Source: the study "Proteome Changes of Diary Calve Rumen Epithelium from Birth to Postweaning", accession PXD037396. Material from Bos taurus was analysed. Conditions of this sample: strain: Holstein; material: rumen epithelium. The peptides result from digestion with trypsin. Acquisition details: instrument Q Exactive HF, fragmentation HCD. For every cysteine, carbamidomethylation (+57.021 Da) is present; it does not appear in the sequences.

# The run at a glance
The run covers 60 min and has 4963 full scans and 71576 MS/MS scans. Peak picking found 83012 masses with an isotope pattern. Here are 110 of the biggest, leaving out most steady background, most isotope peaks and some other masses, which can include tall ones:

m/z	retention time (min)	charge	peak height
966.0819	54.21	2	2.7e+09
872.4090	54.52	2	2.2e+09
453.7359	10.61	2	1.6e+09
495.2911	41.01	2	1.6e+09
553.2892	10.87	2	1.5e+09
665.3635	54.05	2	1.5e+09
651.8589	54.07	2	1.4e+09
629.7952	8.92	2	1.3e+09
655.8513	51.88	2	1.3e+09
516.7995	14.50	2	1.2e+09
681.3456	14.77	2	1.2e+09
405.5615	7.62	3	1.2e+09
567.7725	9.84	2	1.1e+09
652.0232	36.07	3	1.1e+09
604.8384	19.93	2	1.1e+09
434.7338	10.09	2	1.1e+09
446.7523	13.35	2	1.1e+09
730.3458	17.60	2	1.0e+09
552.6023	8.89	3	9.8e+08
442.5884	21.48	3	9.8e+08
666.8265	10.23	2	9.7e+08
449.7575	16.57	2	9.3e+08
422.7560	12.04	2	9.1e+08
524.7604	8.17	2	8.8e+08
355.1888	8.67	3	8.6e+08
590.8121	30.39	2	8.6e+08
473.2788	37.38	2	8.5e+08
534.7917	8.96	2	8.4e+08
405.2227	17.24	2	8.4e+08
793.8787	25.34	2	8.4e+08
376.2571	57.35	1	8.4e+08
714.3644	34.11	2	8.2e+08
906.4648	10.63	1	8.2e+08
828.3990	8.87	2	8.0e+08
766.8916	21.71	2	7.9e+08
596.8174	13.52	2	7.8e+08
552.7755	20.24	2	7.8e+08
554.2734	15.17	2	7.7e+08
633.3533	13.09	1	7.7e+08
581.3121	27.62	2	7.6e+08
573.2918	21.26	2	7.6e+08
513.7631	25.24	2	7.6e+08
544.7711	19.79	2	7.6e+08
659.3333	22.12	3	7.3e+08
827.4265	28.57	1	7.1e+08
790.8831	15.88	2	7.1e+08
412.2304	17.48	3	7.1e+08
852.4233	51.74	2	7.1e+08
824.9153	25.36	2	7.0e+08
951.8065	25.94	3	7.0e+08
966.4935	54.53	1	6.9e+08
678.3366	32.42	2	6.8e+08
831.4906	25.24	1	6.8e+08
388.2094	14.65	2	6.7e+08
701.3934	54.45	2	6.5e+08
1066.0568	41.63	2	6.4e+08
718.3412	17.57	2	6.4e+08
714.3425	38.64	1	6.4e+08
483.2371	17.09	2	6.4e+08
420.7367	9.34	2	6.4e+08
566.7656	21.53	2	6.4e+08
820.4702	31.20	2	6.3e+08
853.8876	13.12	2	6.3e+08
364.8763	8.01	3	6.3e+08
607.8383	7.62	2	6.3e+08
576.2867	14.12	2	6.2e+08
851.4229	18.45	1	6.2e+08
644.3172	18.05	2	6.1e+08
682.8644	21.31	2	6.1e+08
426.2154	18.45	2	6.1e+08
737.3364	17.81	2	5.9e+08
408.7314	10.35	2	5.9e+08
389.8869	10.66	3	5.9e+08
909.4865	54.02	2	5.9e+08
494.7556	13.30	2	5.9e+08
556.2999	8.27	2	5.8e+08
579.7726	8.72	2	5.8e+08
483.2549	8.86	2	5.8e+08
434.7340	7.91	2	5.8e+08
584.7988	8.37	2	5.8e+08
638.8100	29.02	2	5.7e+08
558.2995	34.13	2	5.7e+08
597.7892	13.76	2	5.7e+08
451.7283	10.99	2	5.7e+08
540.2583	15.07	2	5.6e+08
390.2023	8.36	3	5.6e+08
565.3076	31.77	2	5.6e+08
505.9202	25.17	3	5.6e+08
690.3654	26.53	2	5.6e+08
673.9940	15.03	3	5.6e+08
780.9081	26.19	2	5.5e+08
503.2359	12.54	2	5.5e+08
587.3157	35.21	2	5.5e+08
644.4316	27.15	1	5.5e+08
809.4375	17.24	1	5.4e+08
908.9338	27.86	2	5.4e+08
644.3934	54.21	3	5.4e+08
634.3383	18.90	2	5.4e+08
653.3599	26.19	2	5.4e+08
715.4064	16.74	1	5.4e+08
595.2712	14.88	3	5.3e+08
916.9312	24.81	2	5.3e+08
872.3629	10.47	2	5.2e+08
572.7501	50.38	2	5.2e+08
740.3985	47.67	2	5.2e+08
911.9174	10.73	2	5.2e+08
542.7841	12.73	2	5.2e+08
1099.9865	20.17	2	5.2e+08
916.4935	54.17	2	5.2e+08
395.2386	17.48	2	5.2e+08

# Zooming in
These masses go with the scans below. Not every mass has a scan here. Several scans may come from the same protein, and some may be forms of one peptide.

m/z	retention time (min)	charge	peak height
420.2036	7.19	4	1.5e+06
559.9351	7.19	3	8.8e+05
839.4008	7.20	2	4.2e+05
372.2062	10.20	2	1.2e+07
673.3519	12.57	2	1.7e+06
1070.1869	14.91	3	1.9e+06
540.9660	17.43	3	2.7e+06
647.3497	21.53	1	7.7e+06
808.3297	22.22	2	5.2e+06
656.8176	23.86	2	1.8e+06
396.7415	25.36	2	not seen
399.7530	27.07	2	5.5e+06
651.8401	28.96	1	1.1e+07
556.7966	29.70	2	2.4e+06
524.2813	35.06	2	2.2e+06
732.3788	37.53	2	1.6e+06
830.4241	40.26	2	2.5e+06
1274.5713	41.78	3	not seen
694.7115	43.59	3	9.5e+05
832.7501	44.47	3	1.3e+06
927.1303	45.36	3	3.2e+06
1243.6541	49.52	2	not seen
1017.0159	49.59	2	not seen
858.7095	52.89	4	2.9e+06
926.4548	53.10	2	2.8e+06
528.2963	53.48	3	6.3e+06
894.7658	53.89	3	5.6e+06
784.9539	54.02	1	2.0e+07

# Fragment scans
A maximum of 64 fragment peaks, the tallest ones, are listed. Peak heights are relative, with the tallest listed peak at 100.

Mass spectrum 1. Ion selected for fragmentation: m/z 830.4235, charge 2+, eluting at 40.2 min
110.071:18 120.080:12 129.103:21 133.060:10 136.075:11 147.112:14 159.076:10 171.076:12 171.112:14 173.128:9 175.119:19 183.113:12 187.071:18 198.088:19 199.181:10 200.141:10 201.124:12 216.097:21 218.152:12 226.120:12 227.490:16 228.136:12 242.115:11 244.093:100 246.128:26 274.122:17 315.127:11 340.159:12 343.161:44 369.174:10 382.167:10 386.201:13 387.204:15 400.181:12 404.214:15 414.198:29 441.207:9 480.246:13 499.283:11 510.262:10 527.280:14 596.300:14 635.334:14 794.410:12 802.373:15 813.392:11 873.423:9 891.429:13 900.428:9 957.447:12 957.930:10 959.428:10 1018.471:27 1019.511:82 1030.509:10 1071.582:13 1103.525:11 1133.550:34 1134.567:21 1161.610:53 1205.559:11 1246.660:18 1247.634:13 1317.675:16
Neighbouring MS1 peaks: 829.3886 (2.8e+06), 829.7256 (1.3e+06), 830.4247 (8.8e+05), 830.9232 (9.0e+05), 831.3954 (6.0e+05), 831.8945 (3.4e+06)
Explained peaks: [(120.080, "F immonium"), (129.103, "y1-H2O+"), (147.112, "y1+"), (200.141, "y2-H2O+"), (201.124, "y2-NH3+"), (216.097, "a2+"), (218.152, "y2+"), (244.093, "b2+"), (340.159, "internal NPQ"), (343.161, "b3+"), (386.201, "a4+"), (414.198, "b4+"), (441.207, "internal PQNT"), (480.246, "y4+"), (499.283, "a5+"), (510.262, "y9++"), (527.280, "b5+"), (794.410, "y7+"), (1019.511, "y9+"), (1133.550, "y10+"), (1246.660, "y11+"), (1317.675, "y12+")]
Matches:
1. N[Deamidated]QVALNPQNTVFDAK: highly likely, 85%
2. NQ[Deamidated]VALNPQNTVFDAK: less likely, 10%
Source protein: Heat shock 70 kDa protein 1A (HSPA1A, Q27975) (or a close relative)

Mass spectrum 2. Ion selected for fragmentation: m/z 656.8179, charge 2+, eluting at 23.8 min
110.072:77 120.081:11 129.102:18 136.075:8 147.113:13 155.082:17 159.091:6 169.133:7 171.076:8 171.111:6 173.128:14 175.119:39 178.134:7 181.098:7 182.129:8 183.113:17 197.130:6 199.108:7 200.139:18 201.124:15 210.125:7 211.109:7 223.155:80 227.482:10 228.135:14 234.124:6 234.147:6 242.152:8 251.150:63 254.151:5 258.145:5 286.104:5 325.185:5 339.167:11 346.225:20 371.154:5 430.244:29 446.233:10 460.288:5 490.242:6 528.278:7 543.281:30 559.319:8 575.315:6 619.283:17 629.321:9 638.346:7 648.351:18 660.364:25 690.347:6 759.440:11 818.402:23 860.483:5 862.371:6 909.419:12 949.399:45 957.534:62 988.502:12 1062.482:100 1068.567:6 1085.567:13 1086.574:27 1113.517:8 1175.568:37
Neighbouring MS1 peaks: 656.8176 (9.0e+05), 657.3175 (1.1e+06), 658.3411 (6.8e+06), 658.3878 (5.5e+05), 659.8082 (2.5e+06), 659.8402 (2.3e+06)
Explained peaks: [(110.072, "H immonium"), (159.091, "W immonium"), (173.128, "internal LS-CO"), (175.119, "y1+"), (183.113, "internal LS-H2O"), (201.124, "internal LS"), (223.155, "a2+"), (251.150, "b2+"), (339.167, "b6-NH3++"), (346.225, "b3-H2O+"), (490.242, "y3+"), (619.283, "y4+"), (862.371, "y6+"), (949.399, "y7+"), (1062.482, "y8+"), (1175.568, "y9+")]
Matches:
1. HLLSQDEWER: almost certain, 99%
Source protein: Fatty acid synthase (FASN, Q71SP7)
Likely also present: QVEPTVTISPSR, 2+, precursor 657.36. Ions: b2+ 228.135, y4+ 446.233, y5+ 559.319, y6+ 660.364, y7+ 759.440, y8+ 860.483, y9+ 957.534, y10+ 1086.574

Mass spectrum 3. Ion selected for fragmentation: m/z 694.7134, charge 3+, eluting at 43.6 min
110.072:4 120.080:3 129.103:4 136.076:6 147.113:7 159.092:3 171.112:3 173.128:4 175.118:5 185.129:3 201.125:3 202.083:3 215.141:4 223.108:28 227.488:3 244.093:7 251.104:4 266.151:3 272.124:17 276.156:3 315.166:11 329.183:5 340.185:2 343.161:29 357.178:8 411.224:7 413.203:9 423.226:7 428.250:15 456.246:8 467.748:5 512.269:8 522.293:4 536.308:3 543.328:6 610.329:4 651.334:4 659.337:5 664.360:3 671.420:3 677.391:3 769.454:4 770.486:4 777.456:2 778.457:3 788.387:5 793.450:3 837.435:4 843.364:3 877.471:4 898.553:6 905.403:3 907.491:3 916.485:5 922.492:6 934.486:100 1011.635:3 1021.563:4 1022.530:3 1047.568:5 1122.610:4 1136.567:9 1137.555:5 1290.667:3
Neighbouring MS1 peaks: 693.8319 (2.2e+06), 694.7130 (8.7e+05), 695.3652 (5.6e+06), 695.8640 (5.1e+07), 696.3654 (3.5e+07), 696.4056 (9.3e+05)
Explained peaks: [(175.118, "y1+"), (202.083, "b2+"), (543.328, "y5+"), (671.420, "y6+"), (677.391, "y12++"), (769.454, "y14++"), (770.486, "y7+"), (898.553, "y8+"), (1011.635, "y9+")]
Matches:
1. SNQSQALDNLIQVKPSALR: highly likely, 90%
Source protein: Sciellin (SCEL, A0A3Q1LGF4)

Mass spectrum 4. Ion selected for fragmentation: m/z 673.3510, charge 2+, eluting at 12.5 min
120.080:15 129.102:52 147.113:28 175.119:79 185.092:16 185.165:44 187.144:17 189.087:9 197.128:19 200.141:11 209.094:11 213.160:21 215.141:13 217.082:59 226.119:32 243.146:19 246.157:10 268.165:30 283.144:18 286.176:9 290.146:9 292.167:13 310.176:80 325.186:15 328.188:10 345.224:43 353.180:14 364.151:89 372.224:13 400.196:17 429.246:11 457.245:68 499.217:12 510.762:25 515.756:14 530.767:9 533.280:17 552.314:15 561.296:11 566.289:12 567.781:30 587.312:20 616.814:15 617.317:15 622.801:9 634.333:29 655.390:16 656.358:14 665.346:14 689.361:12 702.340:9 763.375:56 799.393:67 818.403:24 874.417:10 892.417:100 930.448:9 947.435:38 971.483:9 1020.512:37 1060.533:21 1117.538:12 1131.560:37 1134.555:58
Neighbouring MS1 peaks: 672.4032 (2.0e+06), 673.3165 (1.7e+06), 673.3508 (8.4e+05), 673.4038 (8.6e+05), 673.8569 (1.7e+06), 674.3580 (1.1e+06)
Explained peaks: [(175.119, "y1+"), (187.144, "a2+"), (197.128, "b2-H2O+"), (215.141, "b2+"), (268.165, "b3-H2O+"), (286.176, "b3+"), (530.767, "y8++"), (561.296, "y4+"), (566.289, "y9++"), (616.814, "y10++"), (617.317, "y10++ isotope"), (689.361, "y5+"), (818.403, "y6+"), (947.435, "y7+"), (1060.533, "y8+"), (1131.560, "y9+")]
Matches:
1. LTALEEQEKER: almost certain, 99%
Source protein: Spectrin beta chain (SPTBN2, A0AAA9TLS4)
Likely also present: AKPSPAPPPTTTAPDASGPQK, 3+, precursor 672.68. Ions: y1+ 147.113, b2+ 200.141, y3+ 372.224, y4+ 429.246, b6+ 552.314, y6+ 587.312, y7+ 702.340, y8+ 799.393, y10+ 971.483

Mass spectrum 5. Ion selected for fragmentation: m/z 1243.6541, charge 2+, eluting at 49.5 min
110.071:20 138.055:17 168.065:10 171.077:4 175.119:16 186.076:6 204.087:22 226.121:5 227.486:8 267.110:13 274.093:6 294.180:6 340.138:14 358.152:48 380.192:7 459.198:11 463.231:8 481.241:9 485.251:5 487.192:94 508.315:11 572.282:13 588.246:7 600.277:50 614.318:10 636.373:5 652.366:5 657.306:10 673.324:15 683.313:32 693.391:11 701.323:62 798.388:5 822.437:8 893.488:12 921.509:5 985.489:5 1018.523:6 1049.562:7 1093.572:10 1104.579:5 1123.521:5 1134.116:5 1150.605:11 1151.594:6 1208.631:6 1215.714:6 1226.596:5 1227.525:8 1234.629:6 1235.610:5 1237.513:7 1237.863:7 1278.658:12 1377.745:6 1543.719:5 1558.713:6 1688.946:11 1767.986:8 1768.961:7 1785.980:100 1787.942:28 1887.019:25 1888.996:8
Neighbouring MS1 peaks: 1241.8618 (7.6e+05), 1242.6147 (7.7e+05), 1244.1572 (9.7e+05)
Explained peaks: [(110.071, "H immonium"), (267.110, "internal HE"), (294.180, "y2+"), (340.138, "b3-H2O+"), (358.152, "b3+"), (380.192, "internal HEI"), (459.198, "a4+"), (481.241, "internal HEIT"), (487.192, "b4+"), (508.315, "y4+"), (572.282, "a5+"), (600.277, "b5+"), (636.373, "y6+"), (683.313, "b6-H2O+"), (693.391, "y7+"), (701.323, "b6+"), (798.388, "b7+"), (822.437, "y8+"), (893.488, "y17++"), (921.509, "y9+"), (1049.562, "y10+"), (1150.605, "y11+"), (1208.631, "b11+"), (1234.629, "precursor-H2O++"), (1278.658, "y12+"), (1377.745, "y13+"), (1688.946, "y16+"), (1767.986, "y17-H2O+"), (1768.961, "y17-NH3+"), (1785.980, "y17+"), (1887.019, "y18+")]
Matches:
1. GYHEITPPTLVQTQVEGGATLFK: almost certain, 99%
Source protein: Asparagine--tRNA ligase, cytoplasmic (NARS, Q2KJG3)

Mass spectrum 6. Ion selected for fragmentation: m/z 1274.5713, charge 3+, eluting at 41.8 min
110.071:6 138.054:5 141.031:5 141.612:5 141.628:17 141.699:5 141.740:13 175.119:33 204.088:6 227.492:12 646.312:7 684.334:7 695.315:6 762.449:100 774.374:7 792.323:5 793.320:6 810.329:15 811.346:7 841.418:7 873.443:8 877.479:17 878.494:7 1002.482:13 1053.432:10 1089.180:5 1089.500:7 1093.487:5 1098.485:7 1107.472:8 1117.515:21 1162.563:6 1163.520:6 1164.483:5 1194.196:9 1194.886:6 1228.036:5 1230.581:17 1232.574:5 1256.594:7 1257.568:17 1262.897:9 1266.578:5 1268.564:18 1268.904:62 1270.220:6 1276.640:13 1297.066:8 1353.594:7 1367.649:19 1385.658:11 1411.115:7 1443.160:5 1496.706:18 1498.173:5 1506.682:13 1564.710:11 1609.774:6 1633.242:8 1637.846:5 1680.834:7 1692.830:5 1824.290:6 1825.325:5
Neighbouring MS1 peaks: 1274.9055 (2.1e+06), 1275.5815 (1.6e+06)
Explained peaks: [(110.071, "H immonium"), (175.119, "y1+"), (646.312, "y5+"), (684.334, "y11++"), (695.315, "b6+"), (774.374, "y6+"), (792.323, "b7-H2O+"), (793.320, "b7-NH3+"), (810.329, "b7+"), (873.443, "y7+"), (1002.482, "y8+"), (1053.432, "b10+"), (1089.500, "y18-NH3++"), (1117.515, "y9+"), (1163.520, "b21++"), (1228.036, "b22++"), (1230.581, "y10+"), (1268.564, "precursor-H2O+++"), (1268.904, "precursor-NH3+++"), (1367.649, "y11+"), (1496.706, "y12+"), (1498.173, "y26-NH3++"), (1506.682, "y26++"), (1609.774, "y13+"), (1680.834, "y14+"), (1824.290, "b32++")]
Matches:
1. ELNSNHDGADETSEKEQQEAIEHIDEVQNEIDR: highly likely, 90%
Source protein: SET nuclear proto-oncogene (SET, A0AAA9SKE5)

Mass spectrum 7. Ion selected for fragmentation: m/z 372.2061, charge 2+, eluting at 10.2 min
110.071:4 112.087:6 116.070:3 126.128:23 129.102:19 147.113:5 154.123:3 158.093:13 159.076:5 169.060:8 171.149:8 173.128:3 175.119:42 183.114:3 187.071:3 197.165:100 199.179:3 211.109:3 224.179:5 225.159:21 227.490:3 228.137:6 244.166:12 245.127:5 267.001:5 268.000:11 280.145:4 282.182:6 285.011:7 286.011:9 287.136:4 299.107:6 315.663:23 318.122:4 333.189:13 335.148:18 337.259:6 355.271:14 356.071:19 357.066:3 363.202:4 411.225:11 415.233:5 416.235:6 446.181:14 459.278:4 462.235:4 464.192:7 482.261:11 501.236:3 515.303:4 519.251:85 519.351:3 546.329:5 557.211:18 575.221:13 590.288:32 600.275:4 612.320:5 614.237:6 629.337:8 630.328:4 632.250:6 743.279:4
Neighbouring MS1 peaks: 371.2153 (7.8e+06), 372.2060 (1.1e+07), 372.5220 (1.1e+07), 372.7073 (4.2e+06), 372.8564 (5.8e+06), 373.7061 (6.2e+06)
Explained peaks: [(112.087, "R-NH3 immonium"), (158.093, "y1-NH3+"), (175.119, "y1+"), (245.127, "y2-NH3+"), (333.189, "y3+"), (363.202, "precursor-H2O++"), (411.225, "b4+"), (482.261, "b5+")]
Matches:
1. [Acetyl]-SPALASR: highly likely, 90%
Source protein: NLR family pyrin domain containing 8 (NLRP8, E1BL33)

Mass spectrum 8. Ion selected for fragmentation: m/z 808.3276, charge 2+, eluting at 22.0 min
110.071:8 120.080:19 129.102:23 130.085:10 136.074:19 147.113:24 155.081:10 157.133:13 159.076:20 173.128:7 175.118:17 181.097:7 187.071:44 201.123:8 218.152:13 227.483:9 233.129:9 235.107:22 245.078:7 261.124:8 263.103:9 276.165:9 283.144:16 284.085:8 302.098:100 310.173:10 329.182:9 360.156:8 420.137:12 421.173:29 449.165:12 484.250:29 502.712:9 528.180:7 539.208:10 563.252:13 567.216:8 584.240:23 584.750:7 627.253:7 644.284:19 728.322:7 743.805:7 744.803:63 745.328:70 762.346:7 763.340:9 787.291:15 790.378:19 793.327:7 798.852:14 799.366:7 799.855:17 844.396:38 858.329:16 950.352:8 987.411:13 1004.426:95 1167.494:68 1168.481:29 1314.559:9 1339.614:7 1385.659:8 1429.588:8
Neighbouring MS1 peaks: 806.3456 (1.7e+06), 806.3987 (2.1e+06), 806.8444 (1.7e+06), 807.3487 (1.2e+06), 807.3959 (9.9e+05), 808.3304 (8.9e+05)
Explained peaks: [(110.071, "H immonium"), (120.080, "F immonium"), (129.102, "y1-H2O+"), (130.085, "y1-NH3+"), (136.074, "Y immonium"), (147.113, "y1+"), (159.076, "a2+"), (187.071, "b2+"), (201.123, "y2-NH3+"), (218.152, "y2+"), (235.107, "internal DF-CO"), (245.078, "internal ED"), (263.103, "internal DF"), (284.085, "b3-H2O+"), (302.098, "b3+"), (329.182, "y3-H2O+"), (421.173, "a4+"), (449.165, "b4+"), (484.250, "y4+"), (502.712, "y8++"), (584.240, "y9++"), (627.253, "y5-NH3+"), (644.284, "y5+"), (745.328, "y6+"), (844.396, "y7+"), (987.411, "y8-NH3+"), (1004.426, "y8+"), (1167.494, "y9+"), (1314.559, "y10+"), (1429.588, "y11+")]
Matches:
1. GEDFYCVTCHEAK: almost certain, 99%
Source protein: Four and a half LIM domains protein 1 (FHL1, A0AAA9S5Q9)

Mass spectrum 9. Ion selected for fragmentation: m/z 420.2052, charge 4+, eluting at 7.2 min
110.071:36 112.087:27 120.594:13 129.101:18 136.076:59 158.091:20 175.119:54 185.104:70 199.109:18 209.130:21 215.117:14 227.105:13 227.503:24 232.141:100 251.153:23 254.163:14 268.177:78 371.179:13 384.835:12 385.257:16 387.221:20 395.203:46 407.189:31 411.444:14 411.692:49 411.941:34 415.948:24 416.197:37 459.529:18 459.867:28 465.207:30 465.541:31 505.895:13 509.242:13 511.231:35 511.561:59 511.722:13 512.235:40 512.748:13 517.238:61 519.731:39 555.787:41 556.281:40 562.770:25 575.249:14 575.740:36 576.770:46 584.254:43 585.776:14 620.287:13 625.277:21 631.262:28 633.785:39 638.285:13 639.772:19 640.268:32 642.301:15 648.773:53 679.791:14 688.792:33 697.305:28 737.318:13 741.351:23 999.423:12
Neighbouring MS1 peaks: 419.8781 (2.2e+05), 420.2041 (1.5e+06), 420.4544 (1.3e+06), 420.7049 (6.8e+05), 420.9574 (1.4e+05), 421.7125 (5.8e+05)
Explained peaks: [(112.087, "R-NH3 immonium"), (136.076, "Y immonium"), (158.091, "y1-NH3+"), (175.119, "y1+"), (215.117, "y2-NH3+"), (232.141, "y2+"), (254.163, "internal RP"), (268.177, "b2-NH3+"), (395.203, "y3+"), (415.948, "precursor-NH3++++"), (416.197, "precursor-NH3++++ isotope"), (465.207, "y11+++"), (465.541, "y11+++ isotope"), (509.242, "y4+"), (517.238, "y12+++"), (519.731, "y8++"), (575.249, "y9-H2O++"), (575.740, "y9-NH3++"), (576.770, "b9-NH3++"), (584.254, "y9++"), (620.287, "y5-H2O+"), (633.785, "b10-NH3++"), (638.285, "y5+"), (639.772, "y10-H2O++"), (640.268, "y10-NH3++"), (642.301, "b10++"), (648.773, "y10++"), (688.792, "y11-NH3++"), (697.305, "y11++")]
Matches:
1. KRPEEERDENYGR: almost certain, 99%
Source protein: Sciellin (SCEL, A0A3Q1LGF4)

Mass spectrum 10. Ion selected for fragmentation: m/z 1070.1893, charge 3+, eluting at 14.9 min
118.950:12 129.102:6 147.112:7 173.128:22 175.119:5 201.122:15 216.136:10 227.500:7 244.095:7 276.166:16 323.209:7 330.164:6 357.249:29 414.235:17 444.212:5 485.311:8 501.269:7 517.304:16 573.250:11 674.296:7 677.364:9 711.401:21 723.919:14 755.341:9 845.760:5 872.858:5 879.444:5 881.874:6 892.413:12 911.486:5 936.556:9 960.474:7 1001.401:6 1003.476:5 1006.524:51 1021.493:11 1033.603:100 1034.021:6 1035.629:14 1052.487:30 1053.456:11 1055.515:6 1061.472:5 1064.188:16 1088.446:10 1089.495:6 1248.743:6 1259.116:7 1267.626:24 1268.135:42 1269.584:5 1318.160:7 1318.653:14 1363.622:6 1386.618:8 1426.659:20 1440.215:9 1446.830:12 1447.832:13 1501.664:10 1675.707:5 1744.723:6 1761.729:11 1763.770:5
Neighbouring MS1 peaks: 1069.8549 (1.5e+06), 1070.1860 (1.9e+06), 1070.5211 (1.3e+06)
Explained peaks: [(129.102, "y1-H2O+"), (147.112, "y1+"), (173.128, "a2+"), (201.122, "b2+"), (216.136, "internal SK"), (244.095, "internal EN"), (323.209, "internal KPP"), (330.164, "b3+"), (357.249, "y3+"), (414.235, "internal PTSK"), (444.212, "b4+"), (485.311, "y4+"), (517.304, "y9++"), (573.250, "b5+"), (674.296, "b6+"), (677.364, "internal PPKPEQ"), (711.401, "y6+"), (723.919, "y13++"), (872.858, "b15-NH3++"), (911.486, "y16++"), (936.556, "y8+"), (960.474, "y17-NH3++"), (1033.603, "y9+"), (1064.188, "precursor-NH3+++"), (1248.743, "y11+"), (1259.116, "y22-NH3++"), (1267.626, "y22++"), (1268.135, "y22++ isotope"), (1318.160, "y23++"), (1318.653, "y23++ isotope"), (1386.618, "b12+"), (1446.830, "y13+"), (1447.832, "y13+ isotope"), (1744.723, "b15-NH3+"), (1761.729, "b15+")]
Matches:
1. SLENETPNKEEDCQSPTSKPPKPEQPLK selected as M+1: more likely than not, 65%
2. SLENETPN[Deamidated]KEEDCQSPTSKPPKPEQPLK: less likely, 20%
3. SLENETPNKEEDCQ[Deamidated]SPTSKPPKPEQPLK: less likely, 5%
Source protein: Eukaryotic translation initiation factor 4B (EIF4B, F1MYS7)

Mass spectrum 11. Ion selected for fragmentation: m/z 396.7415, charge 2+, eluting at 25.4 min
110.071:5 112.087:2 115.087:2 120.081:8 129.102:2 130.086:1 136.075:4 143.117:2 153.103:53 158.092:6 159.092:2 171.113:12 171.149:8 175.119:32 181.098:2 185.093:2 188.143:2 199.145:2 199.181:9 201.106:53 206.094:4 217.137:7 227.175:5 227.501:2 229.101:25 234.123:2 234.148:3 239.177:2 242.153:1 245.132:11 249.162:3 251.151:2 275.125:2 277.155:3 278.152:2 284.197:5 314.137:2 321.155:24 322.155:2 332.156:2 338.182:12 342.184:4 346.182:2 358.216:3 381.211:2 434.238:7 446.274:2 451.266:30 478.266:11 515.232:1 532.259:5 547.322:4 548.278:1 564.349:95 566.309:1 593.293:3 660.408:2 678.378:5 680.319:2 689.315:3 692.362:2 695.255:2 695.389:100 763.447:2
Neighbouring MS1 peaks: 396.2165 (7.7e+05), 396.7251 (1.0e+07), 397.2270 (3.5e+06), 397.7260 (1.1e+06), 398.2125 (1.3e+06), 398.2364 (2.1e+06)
Explained peaks: [(112.087, "R-NH3 immonium"), (120.081, "F immonium"), (158.092, "y1-NH3+"), (175.119, "y1+"), (434.238, "b4+"), (446.274, "y4+"), (547.322, "b5+")]
Matches:
1. KFASIAR: about even, 45%
Source protein: Muscarinic acetylcholine receptor (F6QRG4), if the peptide is right
Likely also present: VVDPFSK, 2+, precursor 396.22. Ions: b2+ 199.145, y3+ 381.211, y4+ 478.266, y5+ 593.293, y6+ 692.362

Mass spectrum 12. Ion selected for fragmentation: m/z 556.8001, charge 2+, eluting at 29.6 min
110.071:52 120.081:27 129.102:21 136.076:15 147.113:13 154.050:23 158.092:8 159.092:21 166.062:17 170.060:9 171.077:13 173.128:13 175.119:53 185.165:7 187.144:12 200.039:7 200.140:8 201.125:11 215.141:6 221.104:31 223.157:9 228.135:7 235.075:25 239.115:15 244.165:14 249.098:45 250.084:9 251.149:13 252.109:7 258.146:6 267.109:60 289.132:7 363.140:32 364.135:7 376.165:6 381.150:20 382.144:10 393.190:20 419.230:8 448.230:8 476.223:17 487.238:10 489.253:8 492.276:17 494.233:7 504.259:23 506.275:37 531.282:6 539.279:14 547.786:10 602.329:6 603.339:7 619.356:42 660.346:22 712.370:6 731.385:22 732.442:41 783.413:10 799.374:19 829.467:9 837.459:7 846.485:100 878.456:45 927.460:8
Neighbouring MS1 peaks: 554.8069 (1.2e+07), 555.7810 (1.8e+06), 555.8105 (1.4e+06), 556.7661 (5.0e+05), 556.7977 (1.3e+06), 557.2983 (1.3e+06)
Explained peaks: [(110.071, "H immonium"), (158.092, "y1-NH3+"), (173.128, "internal LS-CO"), (175.119, "y1+"), (200.140, "internal NL-CO"), (201.125, "internal LS"), (228.135, "internal NL"), (239.115, "a2+"), (249.098, "b2-H2O+"), (252.109, "internal HN"), (267.109, "b2+"), (289.132, "y2-NH3+"), (363.140, "b3-H2O+"), (376.165, "y3-NH3+"), (381.150, "b3+"), (393.190, "y3+"), (476.223, "b4-H2O+"), (489.253, "y4-NH3+"), (492.276, "y8++"), (494.233, "b4+"), (506.275, "y4+"), (547.786, "precursor-H2O++"), (602.329, "y5-NH3+"), (619.356, "y5+"), (732.442, "y6+"), (829.467, "y7-NH3+"), (846.485, "y7+")]
Matches:
1. EHNLLLSMR: almost certain, 99%
Source protein: Fatty acid synthase (FASN, Q71SP7)

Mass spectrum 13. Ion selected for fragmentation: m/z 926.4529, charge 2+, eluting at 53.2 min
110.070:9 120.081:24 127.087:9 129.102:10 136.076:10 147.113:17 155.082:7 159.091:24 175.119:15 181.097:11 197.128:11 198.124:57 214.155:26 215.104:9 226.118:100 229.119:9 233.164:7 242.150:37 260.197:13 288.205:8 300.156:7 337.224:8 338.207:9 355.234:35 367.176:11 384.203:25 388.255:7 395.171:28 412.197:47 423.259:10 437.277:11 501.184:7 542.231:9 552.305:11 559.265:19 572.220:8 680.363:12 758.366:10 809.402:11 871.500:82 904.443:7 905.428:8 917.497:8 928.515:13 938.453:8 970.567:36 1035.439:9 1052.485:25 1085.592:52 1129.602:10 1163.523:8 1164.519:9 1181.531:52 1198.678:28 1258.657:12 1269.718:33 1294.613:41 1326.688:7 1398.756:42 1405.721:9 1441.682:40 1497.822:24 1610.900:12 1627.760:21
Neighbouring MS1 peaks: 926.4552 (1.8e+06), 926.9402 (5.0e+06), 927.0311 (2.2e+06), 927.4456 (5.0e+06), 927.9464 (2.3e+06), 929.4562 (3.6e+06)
Explained peaks: [(120.081, "F immonium"), (129.102, "y1-H2O+"), (147.113, "y1+"), (215.104, "b2+"), (260.197, "y2+"), (388.255, "y3+"), (1129.602, "y9+"), (1258.657, "y10+"), (1405.721, "y11+")]
Matches:
1. VDMTFEEEEQLLQLK: highly likely, 90%
Source protein: peptidylprolyl isomerase (FKBP8, A0A3Q1LK42)
Likely also present: QLLVEAIDVPVGTATLGR, 2+, precursor 926.53. Ions: y1+ 175.119, b2+ 242.150, b3+ 355.234, y9+ 871.500, y10+ 970.567, y11+ 1085.592, y12+ 1198.678, y13+ 1269.718, y14+ 1398.756, y15+ 1497.822

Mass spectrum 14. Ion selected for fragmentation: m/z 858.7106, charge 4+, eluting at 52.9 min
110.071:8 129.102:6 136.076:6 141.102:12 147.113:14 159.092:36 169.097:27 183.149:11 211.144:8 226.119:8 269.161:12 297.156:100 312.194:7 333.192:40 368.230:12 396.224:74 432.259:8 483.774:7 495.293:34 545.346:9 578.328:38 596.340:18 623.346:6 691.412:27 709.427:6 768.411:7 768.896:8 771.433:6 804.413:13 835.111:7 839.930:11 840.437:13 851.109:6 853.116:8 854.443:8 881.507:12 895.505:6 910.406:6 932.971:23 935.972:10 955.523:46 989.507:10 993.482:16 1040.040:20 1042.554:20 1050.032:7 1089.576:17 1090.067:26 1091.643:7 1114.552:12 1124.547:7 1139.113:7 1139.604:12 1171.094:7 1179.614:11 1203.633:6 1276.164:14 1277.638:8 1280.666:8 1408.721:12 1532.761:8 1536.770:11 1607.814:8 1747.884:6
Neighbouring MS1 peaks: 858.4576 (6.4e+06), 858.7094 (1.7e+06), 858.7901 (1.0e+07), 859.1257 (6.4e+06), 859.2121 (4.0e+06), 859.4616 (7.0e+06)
Explained peaks: [(110.071, "H immonium"), (129.102, "y1-H2O+"), (136.076, "Y immonium"), (147.113, "y1+"), (183.149, "a2+"), (211.144, "b2+"), (312.194, "b3+"), (835.111, "b22+++"), (851.109, "y23+++"), (854.443, "y16++"), (881.507, "b8+"), (935.972, "y17++"), (993.482, "y18++"), (1050.032, "y19++"), (1091.643, "b10+"), (1114.552, "y20++"), (1171.094, "y21++"), (1203.633, "b21++"), (1276.164, "y23++")]
Matches:
1. IPTLLNTQPLLELDYTATDRHPQALEAAQAK: highly likely, 90%
Source protein: Fatty acid synthase (FASN, Q71SP7)

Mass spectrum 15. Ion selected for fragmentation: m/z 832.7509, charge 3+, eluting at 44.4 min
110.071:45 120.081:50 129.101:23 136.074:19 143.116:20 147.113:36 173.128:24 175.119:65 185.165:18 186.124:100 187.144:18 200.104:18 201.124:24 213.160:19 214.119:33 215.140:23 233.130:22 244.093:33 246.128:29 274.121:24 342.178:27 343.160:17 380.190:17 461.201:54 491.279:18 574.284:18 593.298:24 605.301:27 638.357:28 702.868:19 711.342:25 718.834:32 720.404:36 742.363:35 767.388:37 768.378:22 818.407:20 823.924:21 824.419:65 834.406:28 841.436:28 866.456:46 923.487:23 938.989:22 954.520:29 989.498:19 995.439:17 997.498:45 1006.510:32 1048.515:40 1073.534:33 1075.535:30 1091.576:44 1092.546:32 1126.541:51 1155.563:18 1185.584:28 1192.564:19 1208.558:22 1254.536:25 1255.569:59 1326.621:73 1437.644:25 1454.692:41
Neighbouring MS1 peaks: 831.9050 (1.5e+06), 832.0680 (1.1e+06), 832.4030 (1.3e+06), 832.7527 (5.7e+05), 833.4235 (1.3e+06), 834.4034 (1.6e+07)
Explained peaks: [(110.071, "H immonium"), (120.081, "F immonium"), (173.128, "a2+"), (175.119, "y1+"), (201.124, "b2+"), (593.298, "y12++"), (768.378, "y15++"), (1048.515, "y11+"), (1185.584, "y12+")]
Matches:
1. LSFGDTLQVHNVHGAFNALGGADR: about even, 60%
Source protein: Endoplasmic reticulum-Golgi intermediate compartment protein (ERGIC1, A0AAA9T3D4), if the peptide is right

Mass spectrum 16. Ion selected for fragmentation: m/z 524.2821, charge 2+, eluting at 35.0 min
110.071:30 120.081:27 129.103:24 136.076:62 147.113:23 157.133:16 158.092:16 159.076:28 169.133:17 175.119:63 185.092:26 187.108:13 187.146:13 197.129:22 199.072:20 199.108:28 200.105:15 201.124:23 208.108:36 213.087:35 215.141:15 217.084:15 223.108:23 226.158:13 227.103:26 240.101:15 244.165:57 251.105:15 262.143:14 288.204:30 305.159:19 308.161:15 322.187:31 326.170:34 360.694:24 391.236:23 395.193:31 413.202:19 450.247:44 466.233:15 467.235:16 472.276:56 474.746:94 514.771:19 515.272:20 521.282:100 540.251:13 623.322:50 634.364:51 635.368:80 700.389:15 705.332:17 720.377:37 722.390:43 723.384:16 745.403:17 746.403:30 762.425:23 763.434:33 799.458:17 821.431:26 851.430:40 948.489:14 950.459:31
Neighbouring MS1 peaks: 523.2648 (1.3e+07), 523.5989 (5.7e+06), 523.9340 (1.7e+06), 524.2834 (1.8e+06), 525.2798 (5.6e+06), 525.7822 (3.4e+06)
Explained peaks: [(120.081, "F immonium"), (129.103, "y1-H2O+"), (147.113, "y1+"), (169.133, "a2+"), (197.129, "b2+"), (244.165, "y2+"), (308.161, "b3-H2O+"), (326.170, "b3+"), (391.236, "y3+"), (466.233, "y8-NH3++"), (474.746, "y8++"), (515.272, "precursor-H2O++"), (540.251, "b5-H2O+"), (705.332, "internal PEMTVF"), (722.390, "y6+"), (851.430, "y7+"), (948.489, "y8+")]
Matches:
1. VPEMTVFPK: almost certain, 99%
Source protein: DQA protein (DQA, Q95109)
Likely also present: ETISASSEQLAQFR, 3+, precursor 522.93. Ions: y1+ 175.119, y2+ 322.187, y3+ 450.247, y4+ 521.282, y5+ 634.364, y6+ 762.425

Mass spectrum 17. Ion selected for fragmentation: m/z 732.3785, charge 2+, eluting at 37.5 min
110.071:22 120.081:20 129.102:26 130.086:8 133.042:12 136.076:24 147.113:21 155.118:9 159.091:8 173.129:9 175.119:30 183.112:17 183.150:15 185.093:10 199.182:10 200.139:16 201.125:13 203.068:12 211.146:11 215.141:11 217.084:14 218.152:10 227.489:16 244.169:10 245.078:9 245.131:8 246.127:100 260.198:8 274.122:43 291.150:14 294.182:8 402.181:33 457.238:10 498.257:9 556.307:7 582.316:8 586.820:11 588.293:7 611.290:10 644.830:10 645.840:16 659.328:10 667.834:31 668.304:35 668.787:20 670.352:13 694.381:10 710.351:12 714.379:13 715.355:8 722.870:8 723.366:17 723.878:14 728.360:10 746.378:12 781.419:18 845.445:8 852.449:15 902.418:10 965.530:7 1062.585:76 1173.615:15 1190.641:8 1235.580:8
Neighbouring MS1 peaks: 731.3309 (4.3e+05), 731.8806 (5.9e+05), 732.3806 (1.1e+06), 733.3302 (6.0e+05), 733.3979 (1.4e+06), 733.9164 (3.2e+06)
Explained peaks: [(120.081, "F immonium"), (129.102, "y1-H2O+"), (130.086, "y1-NH3+"), (133.042, "a1+"), (147.113, "y1+"), (183.150, "internal PL-CO"), (200.139, "y2-H2O+"), (201.125, "y2-NH3+"), (211.146, "internal PL"), (217.084, "internal SE"), (218.152, "y2+"), (246.127, "a2+"), (274.122, "b2+"), (402.181, "b3+"), (498.257, "internal PLASE"), (586.820, "y11-H2O++"), (694.381, "y6+"), (723.878, "precursor-NH3++"), (781.419, "y7+"), (852.449, "y8+"), (965.530, "y9+"), (1062.585, "y10+"), (1173.615, "y11-NH3+"), (1190.641, "y11+")]
Matches:
1. CLQPLASETFVAK: almost certain, 99%
Source protein: Four and a half LIM domains protein 1 (FHL1, A0AAA9S5Q9)

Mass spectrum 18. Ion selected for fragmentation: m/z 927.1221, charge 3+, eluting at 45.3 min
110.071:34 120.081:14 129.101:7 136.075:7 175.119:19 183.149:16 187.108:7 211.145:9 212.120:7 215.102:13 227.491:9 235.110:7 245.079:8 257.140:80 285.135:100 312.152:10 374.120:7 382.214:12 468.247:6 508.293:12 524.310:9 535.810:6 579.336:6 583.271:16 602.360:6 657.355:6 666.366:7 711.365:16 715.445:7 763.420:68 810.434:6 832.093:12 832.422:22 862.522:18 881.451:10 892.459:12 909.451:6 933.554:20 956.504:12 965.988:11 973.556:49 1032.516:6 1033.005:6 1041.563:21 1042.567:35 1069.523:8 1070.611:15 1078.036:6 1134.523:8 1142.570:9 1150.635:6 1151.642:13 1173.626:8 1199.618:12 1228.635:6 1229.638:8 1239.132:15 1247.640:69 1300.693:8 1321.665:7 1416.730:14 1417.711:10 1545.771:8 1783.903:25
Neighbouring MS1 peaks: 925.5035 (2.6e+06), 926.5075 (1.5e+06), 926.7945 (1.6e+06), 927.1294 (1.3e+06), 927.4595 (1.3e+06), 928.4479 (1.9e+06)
Explained peaks: [(110.071, "H immonium"), (120.081, "F immonium"), (175.119, "y1+"), (183.149, "internal PL-CO"), (211.145, "internal PL"), (257.140, "a2+"), (285.135, "b2+"), (468.247, "internal PLEQ"), (535.810, "y9++"), (583.271, "internal PLEQD"), (602.360, "y5+"), (711.365, "internal PLEQDK"), (715.445, "y6+"), (832.093, "y21+++"), (832.422, "y21+++ isotope"), (862.522, "y7+"), (892.459, "y15++"), (933.554, "y8+"), (956.504, "y16++"), (1069.523, "y18-NH3++"), (1070.611, "y9+"), (1078.036, "y18++"), (1142.570, "y19++"), (1239.132, "y21-NH3++"), (1247.640, "y21++"), (1300.693, "y11+"), (1783.903, "y15+")]
Matches:
1. HFPLEQDKPEEQTEHAFINVLTR selected as M+1: highly likely, 85%
Source protein: Fatty acid synthase (FASN, Q71SP7)

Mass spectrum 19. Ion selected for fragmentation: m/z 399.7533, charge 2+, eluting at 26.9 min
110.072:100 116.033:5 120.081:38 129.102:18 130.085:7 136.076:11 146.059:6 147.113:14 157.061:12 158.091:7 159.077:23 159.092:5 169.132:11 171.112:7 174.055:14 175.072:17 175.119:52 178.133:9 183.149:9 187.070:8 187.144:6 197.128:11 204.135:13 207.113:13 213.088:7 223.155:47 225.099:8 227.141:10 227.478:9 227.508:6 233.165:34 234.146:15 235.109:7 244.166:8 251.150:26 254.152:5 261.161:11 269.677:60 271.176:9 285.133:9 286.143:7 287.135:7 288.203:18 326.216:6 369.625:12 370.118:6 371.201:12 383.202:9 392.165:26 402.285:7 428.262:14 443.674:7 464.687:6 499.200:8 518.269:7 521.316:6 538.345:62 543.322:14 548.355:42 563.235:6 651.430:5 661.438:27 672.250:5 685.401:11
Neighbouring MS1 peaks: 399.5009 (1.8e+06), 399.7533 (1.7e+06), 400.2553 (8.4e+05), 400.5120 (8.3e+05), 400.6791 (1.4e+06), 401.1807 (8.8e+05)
Explained peaks: [(158.091, "y1-NH3+"), (171.112, "b2+"), (175.119, "y1+"), (271.176, "y2-NH3+"), (288.203, "y2+"), (685.401, "y6+")]
Matches:
1. LGPSRLR: highly likely, 90%
Source protein: NALCN channel auxiliary factor 1 (NALF1, A4IFM1)

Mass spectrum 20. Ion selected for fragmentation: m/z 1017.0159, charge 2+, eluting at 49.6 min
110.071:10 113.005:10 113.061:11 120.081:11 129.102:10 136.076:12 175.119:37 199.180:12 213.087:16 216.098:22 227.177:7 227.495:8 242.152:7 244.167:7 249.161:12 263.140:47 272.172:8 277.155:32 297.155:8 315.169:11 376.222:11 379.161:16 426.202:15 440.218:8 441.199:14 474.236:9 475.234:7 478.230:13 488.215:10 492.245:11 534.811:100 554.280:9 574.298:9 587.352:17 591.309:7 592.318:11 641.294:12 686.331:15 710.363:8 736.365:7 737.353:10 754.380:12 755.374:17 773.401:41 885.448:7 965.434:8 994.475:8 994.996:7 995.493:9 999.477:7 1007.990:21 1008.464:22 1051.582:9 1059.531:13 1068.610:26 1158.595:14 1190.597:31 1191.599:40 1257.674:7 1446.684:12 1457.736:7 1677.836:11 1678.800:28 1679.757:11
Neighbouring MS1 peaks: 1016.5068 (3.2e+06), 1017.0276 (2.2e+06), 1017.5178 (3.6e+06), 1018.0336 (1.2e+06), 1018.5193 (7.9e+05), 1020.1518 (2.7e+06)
Explained peaks: [(120.081, "F immonium"), (175.119, "y1+"), (216.098, "internal ASG"), (244.167, "a3+"), (534.811, "y9++"), (587.352, "y5+"), (592.318, "y10++"), (773.401, "y14++"), (965.434, "b10+"), (1051.582, "y9-NH3+"), (1068.610, "y9+"), (1446.684, "b14+"), (1457.736, "y13-NH3+")]
Matches:
1. GTITDASGFDPLRDAEVLR: more likely than not, 80%
Source protein: Annexin A11 (ANXA11, P27214), if the peptide is right

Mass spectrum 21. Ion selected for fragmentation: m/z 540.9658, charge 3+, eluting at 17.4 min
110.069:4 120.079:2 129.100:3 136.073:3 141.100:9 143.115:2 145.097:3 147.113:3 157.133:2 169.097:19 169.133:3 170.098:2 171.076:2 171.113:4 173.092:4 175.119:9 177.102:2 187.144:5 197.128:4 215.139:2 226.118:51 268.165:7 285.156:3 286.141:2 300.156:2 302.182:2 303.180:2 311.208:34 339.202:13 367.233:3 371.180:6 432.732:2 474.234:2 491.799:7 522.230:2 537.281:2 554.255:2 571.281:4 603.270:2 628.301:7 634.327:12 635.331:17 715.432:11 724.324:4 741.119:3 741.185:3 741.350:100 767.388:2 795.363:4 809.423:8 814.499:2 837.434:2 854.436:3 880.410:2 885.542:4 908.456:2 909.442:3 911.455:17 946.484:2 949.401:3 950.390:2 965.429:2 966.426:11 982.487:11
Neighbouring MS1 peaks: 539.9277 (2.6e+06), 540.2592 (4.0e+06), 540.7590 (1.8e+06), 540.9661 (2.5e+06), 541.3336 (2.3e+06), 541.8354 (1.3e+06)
Explained peaks: [(110.069, "H immonium"), (136.073, "Y immonium"), (147.113, "y1+"), (187.144, "a2+"), (197.128, "b2-H2O+"), (215.139, "b2+"), (268.165, "b3-H2O+"), (809.423, "y7+"), (946.484, "y8+")]
Matches:
1. ITAIYIHPATHQQK: highly likely, 90%
Source protein: Fatty acid synthase (FASN, Q71SP7)
Likely also present: IGNCPFSQR, 2+, precursor 539.76. Ions: b2+ 171.113, y1+ 175.119, b3+ 285.156, y2+ 303.180, y4+ 537.281, y5+ 634.327, y8+ 965.429

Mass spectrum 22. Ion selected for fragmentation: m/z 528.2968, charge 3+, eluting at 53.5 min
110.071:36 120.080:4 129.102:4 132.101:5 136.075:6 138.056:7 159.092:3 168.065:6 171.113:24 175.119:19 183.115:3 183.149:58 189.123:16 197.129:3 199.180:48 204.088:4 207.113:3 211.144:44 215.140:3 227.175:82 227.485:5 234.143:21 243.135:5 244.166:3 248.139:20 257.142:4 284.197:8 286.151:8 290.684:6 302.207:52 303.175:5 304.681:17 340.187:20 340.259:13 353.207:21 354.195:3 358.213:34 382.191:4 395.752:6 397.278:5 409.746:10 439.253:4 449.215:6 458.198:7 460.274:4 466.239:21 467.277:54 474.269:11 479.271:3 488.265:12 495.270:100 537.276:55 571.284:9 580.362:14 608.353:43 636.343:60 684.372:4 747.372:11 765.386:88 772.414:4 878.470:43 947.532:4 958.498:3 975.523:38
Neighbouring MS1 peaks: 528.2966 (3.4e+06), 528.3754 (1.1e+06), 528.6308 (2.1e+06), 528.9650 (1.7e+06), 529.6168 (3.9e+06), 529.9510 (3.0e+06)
Explained peaks: none made
Matches: unidentified

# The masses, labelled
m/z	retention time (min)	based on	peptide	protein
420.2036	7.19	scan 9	KRPEEERDENYGR	SCEL
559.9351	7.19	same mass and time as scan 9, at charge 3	KRPEEERDENYGR	SCEL
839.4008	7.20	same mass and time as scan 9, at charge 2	KRPEEERDENYGR	SCEL
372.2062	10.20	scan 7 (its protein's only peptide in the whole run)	[Acetyl]-SPALASR	NLRP8 (rests on one peptide)
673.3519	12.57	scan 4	LTALEEQEKER	SPTBN2
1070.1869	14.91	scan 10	SLENETPNKEEDCQSPTSKPPKPEQPLK selected as M+1 (modification uncertain)	EIF4B
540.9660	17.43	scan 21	ITAIYIHPATHQQK	FASN
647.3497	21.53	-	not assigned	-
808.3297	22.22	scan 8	GEDFYCVTCHEAK	FHL1
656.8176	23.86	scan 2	HLLSQDEWER	FASN
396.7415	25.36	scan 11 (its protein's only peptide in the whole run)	KFASIAR (only a guess)	Muscarinic acetylcholine receptor (F6QRG4), if the peptide is right (rests on one peptide)
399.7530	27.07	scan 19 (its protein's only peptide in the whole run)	LGPSRLR	NALF1 (rests on one peptide)
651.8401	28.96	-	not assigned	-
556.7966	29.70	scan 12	EHNLLLSMR	FASN
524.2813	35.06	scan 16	VPEMTVFPK	DQA
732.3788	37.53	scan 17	CLQPLASETFVAK	FHL1
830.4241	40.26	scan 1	N[Deamidated]QVALNPQNTVFDAK (site uncertain)	HSPA1A (or a close relative)
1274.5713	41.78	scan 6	ELNSNHDGADETSEKEQQEAIEHIDEVQNEIDR	SET
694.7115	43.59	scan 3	SNQSQALDNLIQVKPSALR	SCEL
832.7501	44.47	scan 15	LSFGDTLQVHNVHGAFNALGGADR (uncertain)	ERGIC1, if the peptide is right
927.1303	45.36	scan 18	HFPLEQDKPEEQTEHAFINVLTR selected as M+1	FASN
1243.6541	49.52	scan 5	GYHEITPPTLVQTQVEGGATLFK	NARS
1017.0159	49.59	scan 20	GTITDASGFDPLRDAEVLR (uncertain)	ANXA11, if the peptide is right
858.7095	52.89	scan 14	IPTLLNTQPLLELDYTATDRHPQALEAAQAK	FASN
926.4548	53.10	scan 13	VDMTFEEEEQLLQLK	FKBP8
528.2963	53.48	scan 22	not assigned	-
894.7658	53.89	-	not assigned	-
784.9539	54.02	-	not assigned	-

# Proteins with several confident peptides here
- Scans 2, 12, 14, 18 and 21: 5 peptides of Fatty acid synthase (FASN, Q71SP7). These scans cover residues 1056-1069, 1258-1288, 1373-1382, 1518-1540 and 2171-2179 of its 2513 residues.
- Scans 3 and 9: 2 peptides of Sciellin (SCEL, A0A3Q1LGF4). These scans cover residues 48-60 and 521-539 of its 719 residues.
- Scans 8 and 17: 2 peptides of Four and a half LIM domains protein 1 (FHL1, A0AAA9S5Q9). These scans cover residues 90-102 and 164-176 of its 299 residues.